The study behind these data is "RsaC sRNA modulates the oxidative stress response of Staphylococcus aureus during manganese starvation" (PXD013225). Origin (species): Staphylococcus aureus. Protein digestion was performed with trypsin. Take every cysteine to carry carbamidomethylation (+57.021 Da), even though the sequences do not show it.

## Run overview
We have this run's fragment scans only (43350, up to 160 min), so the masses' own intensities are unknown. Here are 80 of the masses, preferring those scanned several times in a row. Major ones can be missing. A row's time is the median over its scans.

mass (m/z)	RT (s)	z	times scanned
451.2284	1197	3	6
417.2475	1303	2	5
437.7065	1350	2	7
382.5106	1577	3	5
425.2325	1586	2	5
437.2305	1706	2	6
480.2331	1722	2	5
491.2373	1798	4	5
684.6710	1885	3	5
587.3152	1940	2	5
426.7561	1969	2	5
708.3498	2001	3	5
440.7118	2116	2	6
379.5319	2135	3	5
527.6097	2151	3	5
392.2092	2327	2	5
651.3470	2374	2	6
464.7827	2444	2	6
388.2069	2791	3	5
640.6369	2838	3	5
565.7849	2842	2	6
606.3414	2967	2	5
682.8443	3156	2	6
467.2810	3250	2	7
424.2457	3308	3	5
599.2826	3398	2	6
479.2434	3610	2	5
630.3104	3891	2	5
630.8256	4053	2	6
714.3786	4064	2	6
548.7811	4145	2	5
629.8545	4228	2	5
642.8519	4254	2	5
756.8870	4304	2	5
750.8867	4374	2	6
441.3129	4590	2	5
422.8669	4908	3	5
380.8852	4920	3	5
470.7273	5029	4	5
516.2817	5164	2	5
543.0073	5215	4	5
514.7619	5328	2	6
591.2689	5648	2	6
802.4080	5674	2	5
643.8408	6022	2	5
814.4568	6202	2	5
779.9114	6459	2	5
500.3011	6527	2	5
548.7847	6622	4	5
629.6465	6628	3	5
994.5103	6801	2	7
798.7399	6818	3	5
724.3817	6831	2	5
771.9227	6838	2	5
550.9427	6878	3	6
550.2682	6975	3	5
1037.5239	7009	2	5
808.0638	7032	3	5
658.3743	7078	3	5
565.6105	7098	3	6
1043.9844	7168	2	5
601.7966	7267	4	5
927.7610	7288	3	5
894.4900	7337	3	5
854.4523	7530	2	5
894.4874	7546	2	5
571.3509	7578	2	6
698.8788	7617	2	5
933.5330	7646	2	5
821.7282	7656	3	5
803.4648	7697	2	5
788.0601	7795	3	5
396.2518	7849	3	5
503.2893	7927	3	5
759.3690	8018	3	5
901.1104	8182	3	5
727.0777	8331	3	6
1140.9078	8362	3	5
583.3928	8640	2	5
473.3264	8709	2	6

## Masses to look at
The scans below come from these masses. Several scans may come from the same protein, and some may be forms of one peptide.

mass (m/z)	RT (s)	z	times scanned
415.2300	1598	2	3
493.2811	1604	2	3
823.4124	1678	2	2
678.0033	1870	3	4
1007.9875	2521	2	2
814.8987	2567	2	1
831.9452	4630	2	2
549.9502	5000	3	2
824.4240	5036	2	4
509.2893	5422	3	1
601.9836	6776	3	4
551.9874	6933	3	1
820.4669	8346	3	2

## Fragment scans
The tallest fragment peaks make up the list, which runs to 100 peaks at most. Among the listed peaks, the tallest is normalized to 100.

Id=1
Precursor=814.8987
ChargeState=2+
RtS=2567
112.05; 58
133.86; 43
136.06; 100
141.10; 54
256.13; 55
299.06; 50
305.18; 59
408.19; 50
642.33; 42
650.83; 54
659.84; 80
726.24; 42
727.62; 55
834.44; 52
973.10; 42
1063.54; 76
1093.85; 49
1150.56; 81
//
Interpretation: [-17.0265]-QQAPASTQTTQQASAK (90%)
Assignments: 659.84: y13++, 1063.54: y10+, 305.18: y3+, 256.13: internal PAS, 650.83: y13-H2O++, 834.44: y8+, 408.19: b4+

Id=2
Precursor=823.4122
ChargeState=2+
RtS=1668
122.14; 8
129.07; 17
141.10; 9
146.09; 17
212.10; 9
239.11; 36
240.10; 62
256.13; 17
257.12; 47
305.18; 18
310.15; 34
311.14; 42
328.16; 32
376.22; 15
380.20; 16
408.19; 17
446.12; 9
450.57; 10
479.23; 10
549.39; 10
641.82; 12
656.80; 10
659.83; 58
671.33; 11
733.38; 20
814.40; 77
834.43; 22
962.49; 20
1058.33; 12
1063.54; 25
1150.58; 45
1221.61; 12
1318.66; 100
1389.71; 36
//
Against scan 1, the neutral mass is about 17.03 Da heavier. Recurring here: that scan's y3+, y8+, y10+ and y13++.
Interpretation: QQAPASTQTTQQASAK (99%)
Assignments: 1318.66: y13+, 814.40: precursor-H2O++, 240.10: b2-NH3+, 659.83: y13++, 257.12: b2+, 1150.58: y11+, 311.14: b3-NH3+, 1389.71: y14+, 239.11: b2-H2O+, 310.15: b3-H2O+, 328.16: b3+, 1063.54: y10+, 834.43: y8+, 733.38: y7+, 962.49: y9+, 305.18: y3+, 256.13: internal PAS, 408.19: b4-NH3+, 376.22: y4+, 1221.61: y12+, 479.23: b5-NH3+

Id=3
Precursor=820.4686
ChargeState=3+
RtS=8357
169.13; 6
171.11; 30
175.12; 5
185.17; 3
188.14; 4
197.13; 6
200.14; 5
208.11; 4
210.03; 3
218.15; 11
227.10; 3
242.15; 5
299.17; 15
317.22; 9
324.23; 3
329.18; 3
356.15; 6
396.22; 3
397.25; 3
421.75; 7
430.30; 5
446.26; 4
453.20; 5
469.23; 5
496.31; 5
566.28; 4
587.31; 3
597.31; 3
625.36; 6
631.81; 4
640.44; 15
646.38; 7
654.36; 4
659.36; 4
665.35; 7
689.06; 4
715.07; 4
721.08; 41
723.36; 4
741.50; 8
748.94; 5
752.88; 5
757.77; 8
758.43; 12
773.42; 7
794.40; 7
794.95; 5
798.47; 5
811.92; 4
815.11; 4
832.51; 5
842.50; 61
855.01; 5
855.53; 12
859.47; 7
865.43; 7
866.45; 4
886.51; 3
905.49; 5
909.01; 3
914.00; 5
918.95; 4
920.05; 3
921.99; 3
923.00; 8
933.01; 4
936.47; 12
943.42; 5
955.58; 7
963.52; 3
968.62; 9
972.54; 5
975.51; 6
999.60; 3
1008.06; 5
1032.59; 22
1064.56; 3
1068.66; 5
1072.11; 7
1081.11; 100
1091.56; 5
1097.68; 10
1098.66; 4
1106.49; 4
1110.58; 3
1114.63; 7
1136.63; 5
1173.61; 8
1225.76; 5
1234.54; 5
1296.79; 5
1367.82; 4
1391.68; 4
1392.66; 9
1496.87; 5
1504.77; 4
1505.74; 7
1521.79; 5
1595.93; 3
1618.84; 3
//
Interpretation: GLQPPEELVEAAKELNTPLIVAK (90%)
Assignments: 1081.11: y20++, 721.08: y20+++, 171.11: b2+, 1032.59: y19++, 640.44: y6+, 299.17: b3+, 855.53: y8+, 218.15: y2+, 317.22: y3+, 968.62: y9+, 741.50: y7+, 665.35: internal PPEELV, 1072.11: b20++, 356.15: internal PEE, 1136.63: y21-NH3++, 1496.87: y14+, 1225.76: y11+, 200.14: y2-H2O+, 798.47: y15++, 469.23: internal PEEL, 748.94: y14++, 1296.79: y12+, 855.01: y16++, 430.30: y4+, 453.20: internal PPEE, 566.28: internal PPEEL, 1367.82: y13+, 324.23: internal PLI, 963.52: b9+, 1595.93: y15+, 329.18: internal AKE, 396.22: b4+

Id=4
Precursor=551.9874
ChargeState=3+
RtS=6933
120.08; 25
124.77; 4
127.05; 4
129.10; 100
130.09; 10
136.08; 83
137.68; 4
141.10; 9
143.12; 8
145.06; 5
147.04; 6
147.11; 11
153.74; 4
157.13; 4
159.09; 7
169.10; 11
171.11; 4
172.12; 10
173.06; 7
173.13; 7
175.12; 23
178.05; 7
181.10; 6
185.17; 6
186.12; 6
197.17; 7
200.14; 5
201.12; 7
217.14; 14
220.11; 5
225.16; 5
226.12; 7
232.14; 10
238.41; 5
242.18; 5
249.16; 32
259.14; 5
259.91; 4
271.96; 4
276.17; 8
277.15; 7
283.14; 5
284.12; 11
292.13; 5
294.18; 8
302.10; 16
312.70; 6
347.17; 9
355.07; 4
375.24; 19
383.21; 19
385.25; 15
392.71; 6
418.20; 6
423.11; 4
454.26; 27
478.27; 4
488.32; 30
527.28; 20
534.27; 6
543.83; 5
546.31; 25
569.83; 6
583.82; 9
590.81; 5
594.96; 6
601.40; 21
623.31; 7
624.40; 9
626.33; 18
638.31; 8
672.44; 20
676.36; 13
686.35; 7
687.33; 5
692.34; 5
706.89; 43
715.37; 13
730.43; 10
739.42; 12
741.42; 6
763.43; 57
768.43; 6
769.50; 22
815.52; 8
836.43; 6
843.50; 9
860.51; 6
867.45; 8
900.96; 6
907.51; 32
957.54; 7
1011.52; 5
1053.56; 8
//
Interpretation: KLCRPETPAIIVTR (99%)
Assignments: 763.43: y13++, 706.89: y12++, 488.32: y4+, 546.31: precursor-NH3+++, 175.12: y1+, 769.50: y7+, 601.40: y5+, 672.44: y6+, 527.28: b9++, 375.24: y3+, 385.25: y7++, 583.82: b10++, 276.17: y2+, 1053.56: b9+, 867.45: b7-H2O+, 392.71: b6++, 259.14: y2-NH3+, 242.18: b2+, 225.16: b2-NH3+

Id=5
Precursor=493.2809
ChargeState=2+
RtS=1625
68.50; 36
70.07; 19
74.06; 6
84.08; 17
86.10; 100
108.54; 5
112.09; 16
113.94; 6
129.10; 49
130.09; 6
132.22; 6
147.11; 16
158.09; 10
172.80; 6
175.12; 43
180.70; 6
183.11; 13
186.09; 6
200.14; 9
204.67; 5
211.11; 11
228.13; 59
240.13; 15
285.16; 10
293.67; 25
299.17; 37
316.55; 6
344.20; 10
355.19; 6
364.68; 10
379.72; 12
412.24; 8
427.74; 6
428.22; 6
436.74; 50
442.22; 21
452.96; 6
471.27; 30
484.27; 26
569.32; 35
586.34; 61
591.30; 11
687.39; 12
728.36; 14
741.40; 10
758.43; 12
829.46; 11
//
Interpretation: INATPSARR (99%)
Assignments: 86.10: immonium L/I, 586.34: y5+, 228.13: b2+, 436.74: y8++, 175.12: y1+, 299.17: b3+, 569.32: y5-NH3+, 484.27: precursor-H2O++, 293.67: y5++, 70.07: immonium P, 112.09: immonium R-NH3, 758.43: y7+, 379.72: y7++, 687.39: y6+, 211.11: b2-NH3+, 741.40: y7-NH3+, 344.20: y6++, 285.16: y5-NH3++, 158.09: y1-NH3+, 200.14: a2+, 74.06: immonium T, 428.22: y8-NH3++, 427.74: y8-H2O++, 186.09: internal NA

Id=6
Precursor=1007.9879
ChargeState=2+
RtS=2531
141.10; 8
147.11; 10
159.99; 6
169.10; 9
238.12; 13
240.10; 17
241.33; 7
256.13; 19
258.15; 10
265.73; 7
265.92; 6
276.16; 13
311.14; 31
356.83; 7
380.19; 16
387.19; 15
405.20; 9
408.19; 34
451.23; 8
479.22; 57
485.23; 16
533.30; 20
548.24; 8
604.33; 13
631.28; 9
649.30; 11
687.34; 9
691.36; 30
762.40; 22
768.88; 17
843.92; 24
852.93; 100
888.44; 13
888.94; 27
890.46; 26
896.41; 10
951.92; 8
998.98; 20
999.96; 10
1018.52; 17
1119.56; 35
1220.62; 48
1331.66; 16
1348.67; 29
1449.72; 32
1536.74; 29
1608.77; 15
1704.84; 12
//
Relative to scan 1, the neutral mass is about 386.18 Da heavier. Shared peaks include that scan's b4+. Moved by the same mass, divided by the ion's charge: that scan's y3+ to 691.36 (y6+ here), y8+ to 1220.62 (y11+ here), y10+ to 1449.72 (y13+ here), y13++ to 852.93 (y16++ here).
Interpretation: [-17.0265]-QQAPASTQTTQQASAKEEK (99%)
Assignments: 852.93: y16++, 479.22: b5+, 1220.62: y11+, 1119.56: y10+, 408.19: b4+, 1449.72: y13+, 311.14: b3+, 691.36: y6+, 1348.67: y12+, 888.94: y17++ 13C, 890.46: y8+, 843.92: y16-H2O++, 762.40: y7+, 998.98: precursor-H2O++, 533.30: y4+, 256.13: internal PAS, 1018.52: y9+, 240.10: b2+, 768.88: y14++, 380.19: a4+, 387.19: y3-H2O+, 276.16: y2+, 888.44: y17++, 604.33: y5+, 238.12: internal PAS-H2O, 1704.84: y16+, 649.30: b7-H2O+, 147.11: y1+, 258.15: y2-H2O+, 896.41: b9+, 169.10: internal AP, 405.20: y3+, 141.10: internal AP-CO, 548.24: b6-H2O+, 451.23: a5+

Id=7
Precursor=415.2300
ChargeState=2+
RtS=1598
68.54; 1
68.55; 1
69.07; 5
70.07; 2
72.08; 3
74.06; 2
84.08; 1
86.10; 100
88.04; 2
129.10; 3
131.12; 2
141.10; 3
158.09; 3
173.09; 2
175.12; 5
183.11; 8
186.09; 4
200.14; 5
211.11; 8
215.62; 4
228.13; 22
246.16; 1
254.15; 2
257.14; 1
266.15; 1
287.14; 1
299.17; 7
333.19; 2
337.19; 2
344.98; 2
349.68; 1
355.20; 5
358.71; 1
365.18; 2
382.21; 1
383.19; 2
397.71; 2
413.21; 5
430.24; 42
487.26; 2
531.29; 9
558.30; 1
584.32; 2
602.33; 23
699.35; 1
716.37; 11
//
Relative to scan 5, this peptide measures about 156.10 Da lighter. Recurring here: scan 5's b2+, b3+ and y1+. Shifted by that mass, divided by the ion's charge: scan 5's y5+ to 430.24 (y4+ here), y5++ to 215.62 (y4++ here), y6+ to 531.29 (y5+ here), y6++ to 266.15 (y5++ here), y7+ to 602.33 (y6+ here).
Interpretation: INATPSAR (99%)
Assignments: 86.10: immonium L/I, 430.24: y4+, 602.33: y6+, 228.13: b2+, 716.37: y7+, 531.29: y5+, 211.11: b2-NH3+, 299.17: b3+, 200.14: a2+, 413.21: y4-NH3+, 175.12: y1+, 215.62: y4++, 186.09: internal NA, 158.09: y1-NH3+, 383.19: b4-NH3+, 74.06: immonium T, 70.07: immonium P, 173.09: internal AT, 333.19: y3+, 266.15: y5++, 246.16: y2+, 699.35: y7-NH3+, 349.68: y7-H2O++, 257.14: y5-H2O++, 287.14: internal NAT

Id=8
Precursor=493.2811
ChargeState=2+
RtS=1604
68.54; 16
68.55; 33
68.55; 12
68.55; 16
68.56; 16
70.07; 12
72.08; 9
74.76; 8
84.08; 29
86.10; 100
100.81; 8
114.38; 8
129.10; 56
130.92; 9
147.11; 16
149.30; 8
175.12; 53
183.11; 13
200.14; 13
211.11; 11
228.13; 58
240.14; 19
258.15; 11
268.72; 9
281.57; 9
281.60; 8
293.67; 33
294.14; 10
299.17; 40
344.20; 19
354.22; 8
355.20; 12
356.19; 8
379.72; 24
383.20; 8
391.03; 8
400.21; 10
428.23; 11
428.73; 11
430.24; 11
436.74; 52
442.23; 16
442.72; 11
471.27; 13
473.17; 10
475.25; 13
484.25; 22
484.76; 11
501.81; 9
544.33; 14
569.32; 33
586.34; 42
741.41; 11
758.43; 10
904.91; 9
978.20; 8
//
The same precursor as scan 5 and at about the same time. Recurring here: that scan's b3+, y1+, y5+, y5++, y6++, y7+, y7++ and y8++.
Interpretation: INATPSARR (99%)
Assignments: 86.10: immonium L/I, 228.13: b2+, 175.12: y1+, 436.74: y8++, 586.34: y5+, 299.17: b3+, 569.32: y5-NH3+, 293.67: y5++, 379.72: y7++, 344.20: y6++, 200.14: a2+, 70.07: immonium P, 428.23: y8-NH3++, 741.41: y7-NH3+, 211.11: b2-NH3+, 484.76: precursor-NH3++, 758.43: y7+, 383.20: b4-NH3+

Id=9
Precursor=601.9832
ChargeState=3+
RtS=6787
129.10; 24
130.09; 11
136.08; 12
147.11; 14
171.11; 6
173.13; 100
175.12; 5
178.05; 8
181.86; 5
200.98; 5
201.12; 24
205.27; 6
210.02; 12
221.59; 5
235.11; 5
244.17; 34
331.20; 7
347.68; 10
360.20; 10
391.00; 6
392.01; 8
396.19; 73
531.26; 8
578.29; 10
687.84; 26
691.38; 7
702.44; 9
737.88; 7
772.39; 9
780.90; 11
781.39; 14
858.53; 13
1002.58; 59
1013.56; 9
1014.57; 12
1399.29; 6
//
Interpretation: RYAREN[+0.9840]GVNLAEVSPK (85%)
Assignments: 396.19: b6++, 244.17: y2+, 687.84: b12++, 129.10: y1-H2O+, 147.11: y1+, 781.39: b14++ 13C, 136.08: immonium Y, 130.09: y1-NH3+, 780.90: b14++, 1013.56: y10+, 531.26: b9++, 331.20: y3+

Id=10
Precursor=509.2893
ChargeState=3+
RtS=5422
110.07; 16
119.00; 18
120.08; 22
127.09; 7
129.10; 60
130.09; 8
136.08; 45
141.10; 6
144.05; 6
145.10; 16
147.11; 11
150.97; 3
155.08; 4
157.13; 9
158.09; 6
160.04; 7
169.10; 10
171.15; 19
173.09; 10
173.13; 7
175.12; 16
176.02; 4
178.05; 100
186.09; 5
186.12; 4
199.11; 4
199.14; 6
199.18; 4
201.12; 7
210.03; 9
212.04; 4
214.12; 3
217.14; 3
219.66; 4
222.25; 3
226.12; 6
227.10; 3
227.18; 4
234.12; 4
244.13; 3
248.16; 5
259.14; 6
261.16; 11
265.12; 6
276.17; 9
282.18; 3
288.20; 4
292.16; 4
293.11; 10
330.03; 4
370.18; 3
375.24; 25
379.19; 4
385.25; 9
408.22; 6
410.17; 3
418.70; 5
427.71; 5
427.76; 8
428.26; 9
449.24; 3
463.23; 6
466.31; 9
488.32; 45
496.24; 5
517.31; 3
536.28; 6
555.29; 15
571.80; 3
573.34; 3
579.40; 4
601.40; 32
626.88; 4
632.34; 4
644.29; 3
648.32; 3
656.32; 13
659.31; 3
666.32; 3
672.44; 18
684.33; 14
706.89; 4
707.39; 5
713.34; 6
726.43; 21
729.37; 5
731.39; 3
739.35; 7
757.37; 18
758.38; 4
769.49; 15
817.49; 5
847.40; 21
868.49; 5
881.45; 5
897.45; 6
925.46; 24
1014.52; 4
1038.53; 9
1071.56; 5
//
Relative to scan 4, the neutral mass is about 128.09 Da lighter. Shared peaks include that scan's y2+, y3+, y4+, y5+, y6+, y7+, y7++ and y12++. Shifted by that mass, divided by the ion's charge: scan 4's b9+ to 925.46 (b8+ here), b9++ to 463.23 (b8++ here).
Interpretation: LCRPETPAIIVTR (99%)
Assignments: 488.32: y4+, 601.40: y5+, 375.24: y3+, 925.46: b8+, 757.37: b6+, 672.44: y6+, 175.12: y1+, 769.49: y7+, 656.32: b5+, 385.25: y7++, 1038.53: b9+, 276.17: y2+, 739.35: b6-H2O+, 158.09: y1-NH3+, 259.14: y2-NH3+, 463.23: b8++, 427.71: b7++, 729.37: a6+, 707.39: y12++ 13C, 418.70: b7-H2O++, 496.24: internal PETPA, 626.88: y11++, 706.89: y12++, 379.19: b6++, 370.18: b6-H2O++, 282.18: internal PAI

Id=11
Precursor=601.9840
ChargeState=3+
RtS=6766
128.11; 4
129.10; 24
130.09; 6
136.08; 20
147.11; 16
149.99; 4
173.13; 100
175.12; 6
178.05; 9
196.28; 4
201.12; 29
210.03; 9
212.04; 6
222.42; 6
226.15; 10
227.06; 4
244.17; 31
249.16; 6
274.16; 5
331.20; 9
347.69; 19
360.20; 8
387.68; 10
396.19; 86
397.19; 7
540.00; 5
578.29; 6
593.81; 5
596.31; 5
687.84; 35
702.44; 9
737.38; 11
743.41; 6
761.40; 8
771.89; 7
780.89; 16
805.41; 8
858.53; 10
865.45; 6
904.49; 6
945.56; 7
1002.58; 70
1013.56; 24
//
The same precursor as scan 9 and at about the same time. Shared peaks include scan 9's b6++, b12++, b14++, y1+, y2+, y3+ and y10+.
Interpretation: RYAREN[+0.9840]GVNLAEVSPK (85%)
Assignments: 396.19: b6++, 687.84: b12++, 244.17: y2+, 129.10: y1-H2O+, 1013.56: y10+, 136.08: immonium Y, 780.89: b14++, 147.11: y1+, 737.38: b13++, 226.15: y2-H2O+, 387.68: b6-NH3++, 331.20: y3+, 771.89: b14-H2O++, 130.09: y1-NH3+, 274.16: b4++, 596.31: precursor-NH3+++

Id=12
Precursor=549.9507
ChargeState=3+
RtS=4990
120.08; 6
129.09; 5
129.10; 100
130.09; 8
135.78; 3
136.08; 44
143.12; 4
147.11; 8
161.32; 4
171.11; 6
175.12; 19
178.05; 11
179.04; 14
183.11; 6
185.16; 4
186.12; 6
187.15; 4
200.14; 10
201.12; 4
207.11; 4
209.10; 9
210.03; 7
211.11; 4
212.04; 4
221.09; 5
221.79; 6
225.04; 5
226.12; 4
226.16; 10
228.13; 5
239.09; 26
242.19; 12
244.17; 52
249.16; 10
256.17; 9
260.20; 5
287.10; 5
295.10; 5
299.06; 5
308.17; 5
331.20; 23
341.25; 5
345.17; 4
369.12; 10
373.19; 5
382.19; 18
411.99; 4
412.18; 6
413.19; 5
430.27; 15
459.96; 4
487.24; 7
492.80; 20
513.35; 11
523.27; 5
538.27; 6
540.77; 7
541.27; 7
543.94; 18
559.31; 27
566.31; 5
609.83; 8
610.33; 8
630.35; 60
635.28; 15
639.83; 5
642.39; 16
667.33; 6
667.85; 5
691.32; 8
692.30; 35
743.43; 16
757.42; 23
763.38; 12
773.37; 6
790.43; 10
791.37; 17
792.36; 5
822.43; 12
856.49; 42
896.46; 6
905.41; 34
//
Against scan 9, the neutral mass is about 156.10 Da lighter. Shared peaks include that scan's y1+, y2+ and y3+.
Interpretation: YAREN[+0.9840]GVNLAEVSPK (95%)
Assignments: 129.10: y1-H2O+, 630.35: y6+, 244.17: y2+, 136.08: immonium Y, 692.30: b6+, 905.41: b8+, 559.31: y5+, 331.20: y3+, 543.94: precursor-H2O+++, 791.37: b7+, 743.43: y7+, 635.28: b5+, 430.27: y4+, 763.38: a7+, 226.16: y2-H2O+, 147.11: y1+, 130.09: y1-NH3+, 207.11: a2+

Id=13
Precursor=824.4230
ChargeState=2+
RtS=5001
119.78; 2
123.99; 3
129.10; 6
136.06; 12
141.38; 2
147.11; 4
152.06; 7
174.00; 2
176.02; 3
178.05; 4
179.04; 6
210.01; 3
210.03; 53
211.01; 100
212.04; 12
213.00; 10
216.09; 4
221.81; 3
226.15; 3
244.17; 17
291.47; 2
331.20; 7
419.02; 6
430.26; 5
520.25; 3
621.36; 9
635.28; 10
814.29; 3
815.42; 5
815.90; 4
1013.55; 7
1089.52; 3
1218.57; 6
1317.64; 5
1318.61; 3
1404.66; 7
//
The same neutral mass as scan 12, in a different charge state and at about the same time. Recurring here: scan 12's b5+, y1+, y2+, y3+ and y4+.
Interpretation: YAREN[+0.9840]GVNLAEVSPK (99%)
Assignments: 244.17: y2+, 635.28: b5+, 1404.66: b13+, 1013.55: y10+, 331.20: y3+, 129.10: y1-H2O+, 1218.57: b11+, 815.42: precursor-H2O++, 1317.64: b12+, 430.26: y4+, 147.11: y1+, 815.90: precursor-NH3++, 226.15: y2-H2O+, 520.25: b4+, 1089.52: b10+

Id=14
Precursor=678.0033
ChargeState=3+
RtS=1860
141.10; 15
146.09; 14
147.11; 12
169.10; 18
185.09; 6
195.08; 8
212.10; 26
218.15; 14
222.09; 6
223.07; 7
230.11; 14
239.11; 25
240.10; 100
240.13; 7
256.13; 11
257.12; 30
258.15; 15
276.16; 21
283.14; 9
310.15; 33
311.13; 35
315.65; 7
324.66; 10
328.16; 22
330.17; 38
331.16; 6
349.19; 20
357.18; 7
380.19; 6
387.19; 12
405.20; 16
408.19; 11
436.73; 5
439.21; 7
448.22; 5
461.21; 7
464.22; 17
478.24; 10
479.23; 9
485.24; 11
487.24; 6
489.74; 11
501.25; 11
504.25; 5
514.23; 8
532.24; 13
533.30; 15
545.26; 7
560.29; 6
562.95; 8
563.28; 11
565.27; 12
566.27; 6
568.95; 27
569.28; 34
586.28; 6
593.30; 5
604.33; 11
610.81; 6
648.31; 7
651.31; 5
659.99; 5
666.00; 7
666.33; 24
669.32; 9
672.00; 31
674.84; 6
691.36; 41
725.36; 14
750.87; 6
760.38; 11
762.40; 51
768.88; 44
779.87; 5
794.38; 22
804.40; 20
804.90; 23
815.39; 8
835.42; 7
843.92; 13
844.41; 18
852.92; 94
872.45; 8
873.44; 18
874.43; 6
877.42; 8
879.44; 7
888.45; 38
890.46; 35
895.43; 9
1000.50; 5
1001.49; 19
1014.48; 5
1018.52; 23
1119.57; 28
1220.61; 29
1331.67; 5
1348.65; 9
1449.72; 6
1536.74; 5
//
Relative to scan 6, this peptide measures about 17.03 Da heavier. Shared peaks include scan 6's y9+, y10+, y11+, y12+, y13+, y14++, y16++ and y17++. Moved by the same mass: that scan's b2+ to 257.12, b3+ to 328.16.
Interpretation: QQAPASTQTTQQASAKEEK (99%)
Assignments: 240.10: b2-NH3+, 852.92: y16++, 762.40: y7+, 768.88: y14++, 691.36: y6+, 888.45: y17++, 890.46: y8+, 311.13: b3-NH3+, 569.28: y16+++ 13C, 310.15: b3-H2O+, 672.00: precursor-H2O+++, 257.12: b2+, 1220.61: y11+, 1119.57: y10+, 568.95: y16+++, 212.10: internal TQ-H2O, 239.11: b2-H2O+, 666.33: b7-H2O+, 1018.52: y9+, 804.90: y15++ 13C, 794.38: b8-H2O+, 328.16: b3+, 276.16: y2+, 804.40: y15++, 1001.49: y9-NH3+, 169.10: internal AP, 873.44: y8-NH3+, 844.41: y16-NH3++, 405.20: y3+, 533.30: y4+, 258.15: y2-H2O+, 141.10: internal AP-CO, 725.36: y13++, 230.11: internal TQ, 843.92: y16-H2O++, 147.11: y1+, 565.27: b6-H2O+, 387.19: y3-H2O+, 604.33: y5+, 408.19: b4-NH3+, 485.24: internal PASTQ, 760.38: y14-NH3++, 501.25: y9-NH3++, 256.13: internal PAS, 478.24: b5-H2O+, 895.43: b9-H2O+, 1348.65: y12+, 479.23: b5-NH3+, 872.45: y8-H2O+, 240.13: internal APA, 879.44: y17-H2O++, 357.18: internal PAST, 610.81: y11++, 586.28: internal PASTQT, 331.16: internal TQT, 674.84: y12++, 1449.72: y13+, 560.29: y10++, 1014.48: b10+, 1536.74: y14+, 436.73: y8-H2O++, 1000.50: y9-H2O+

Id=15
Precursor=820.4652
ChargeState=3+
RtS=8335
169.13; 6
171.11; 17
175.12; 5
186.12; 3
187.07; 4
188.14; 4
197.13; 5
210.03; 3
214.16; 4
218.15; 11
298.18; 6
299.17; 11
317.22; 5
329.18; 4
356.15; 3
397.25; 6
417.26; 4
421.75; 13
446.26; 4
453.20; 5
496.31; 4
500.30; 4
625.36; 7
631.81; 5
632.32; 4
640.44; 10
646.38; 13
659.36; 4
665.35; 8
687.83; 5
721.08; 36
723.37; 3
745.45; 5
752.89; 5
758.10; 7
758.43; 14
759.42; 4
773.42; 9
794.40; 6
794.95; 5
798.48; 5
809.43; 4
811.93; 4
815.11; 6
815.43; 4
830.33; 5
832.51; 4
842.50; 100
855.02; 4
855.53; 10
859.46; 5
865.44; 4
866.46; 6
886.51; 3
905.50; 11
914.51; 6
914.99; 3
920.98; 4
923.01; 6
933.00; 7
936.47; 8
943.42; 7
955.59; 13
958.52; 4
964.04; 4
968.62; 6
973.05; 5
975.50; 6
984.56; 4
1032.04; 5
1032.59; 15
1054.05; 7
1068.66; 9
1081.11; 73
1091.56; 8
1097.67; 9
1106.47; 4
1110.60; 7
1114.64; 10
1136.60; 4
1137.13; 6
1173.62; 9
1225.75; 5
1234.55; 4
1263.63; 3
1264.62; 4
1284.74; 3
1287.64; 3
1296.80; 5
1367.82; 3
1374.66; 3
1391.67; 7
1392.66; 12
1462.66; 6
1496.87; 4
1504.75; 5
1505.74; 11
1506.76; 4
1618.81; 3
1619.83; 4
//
Same precursor as scan 3 and at about the same time. The peaks in common include scan 3's y12+, y13+, y14+, y15++, y16++, y19++, y20++ and y20+++.
Interpretation: GLQPPEELVEAAKELNTPLIVAK (99%)
Assignments: 1081.11: y20++, 721.08: y20+++, 171.11: b2+, 1032.59: y19++, 218.15: y2+, 299.17: b3+, 640.44: y6+, 855.53: y8+, 1097.67: y10+, 665.35: internal PPEELV, 794.40: b15-NH3++, 968.62: y9+, 798.48: y15++, 453.20: internal PPEE, 1225.75: y11+, 317.22: y3+, 1296.80: y12+, 1496.87: y14+, 329.18: internal AKE, 855.02: y16++, 356.15: internal PEE, 1367.82: y13+
Likely interfering peptide: KIGMTQVFGENGELIPVTVVEAK/3 at m/z 820.44, with 446.26: y4+, 646.38: y6+, 745.45: y7+, 758.43: b7+, 842.50: y8+, 905.50: b8+, 955.59: y9+, 1091.56: b10+, 1391.67: b13+, 1504.75: b14+

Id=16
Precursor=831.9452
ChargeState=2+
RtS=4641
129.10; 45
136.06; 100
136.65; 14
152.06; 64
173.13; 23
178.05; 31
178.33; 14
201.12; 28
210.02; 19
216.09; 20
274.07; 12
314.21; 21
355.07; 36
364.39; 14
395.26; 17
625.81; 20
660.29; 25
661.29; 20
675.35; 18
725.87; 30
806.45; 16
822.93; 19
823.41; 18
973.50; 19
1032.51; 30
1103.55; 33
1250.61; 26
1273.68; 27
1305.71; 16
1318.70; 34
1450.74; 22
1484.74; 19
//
Interpretation: LVTVFAGQDKEATQR (90%)
Assignments: 1103.55: y10+, 725.87: y13++, 1032.51: y9+, 1250.61: y11+, 1450.74: y13+, 314.21: b3+, 625.81: y11++, 822.93: precursor-H2O++, 675.35: y12++, 395.26: b4-H2O+

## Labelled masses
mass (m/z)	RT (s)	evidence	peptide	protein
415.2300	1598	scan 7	INATPSAR	odhB
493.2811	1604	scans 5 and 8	INATPSARR	odhB
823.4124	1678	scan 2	QQAPASTQTTQQASAK	a variant or close relative of odhB
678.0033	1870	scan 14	QQAPASTQTTQQASAKEEK	a variant or close relative of odhB
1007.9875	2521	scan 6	[-17.0265]-QQAPASTQTTQQASAKEEK	a variant or close relative of odhB
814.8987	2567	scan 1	[-17.0265]-QQAPASTQTTQQASAK	a variant or close relative of odhB
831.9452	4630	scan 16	LVTVFAGQDKEATQR	SAV1514
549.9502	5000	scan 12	YAREN[+0.9840]GVNLAEVSPK	odhB
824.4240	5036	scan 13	YAREN[+0.9840]GVNLAEVSPK	odhB
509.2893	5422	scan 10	LCRPETPAIIVTR	hprK
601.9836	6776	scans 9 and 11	RYAREN[+0.9840]GVNLAEVSPK	odhB
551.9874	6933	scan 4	KLCRPETPAIIVTR	hprK
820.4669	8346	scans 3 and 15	GLQPPEELVEAAKELNTPLIVAK	hprK

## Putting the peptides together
- Scans 1, 2, 5, 6, 7, 8, 9, 11, 12, 13 and 14: 6 peptides of Dihydrolipoyllysine-residue succinyltransferase component of 2-oxoglutarate dehydrogenase complex (odhB, Q99U75) or of its close relatives.
- Scans 3, 4, 10 and 15: 3 peptides of HPr kinase/phosphorylase (hprK, P60700). These scans cover residues 75-111 of its 310 residues.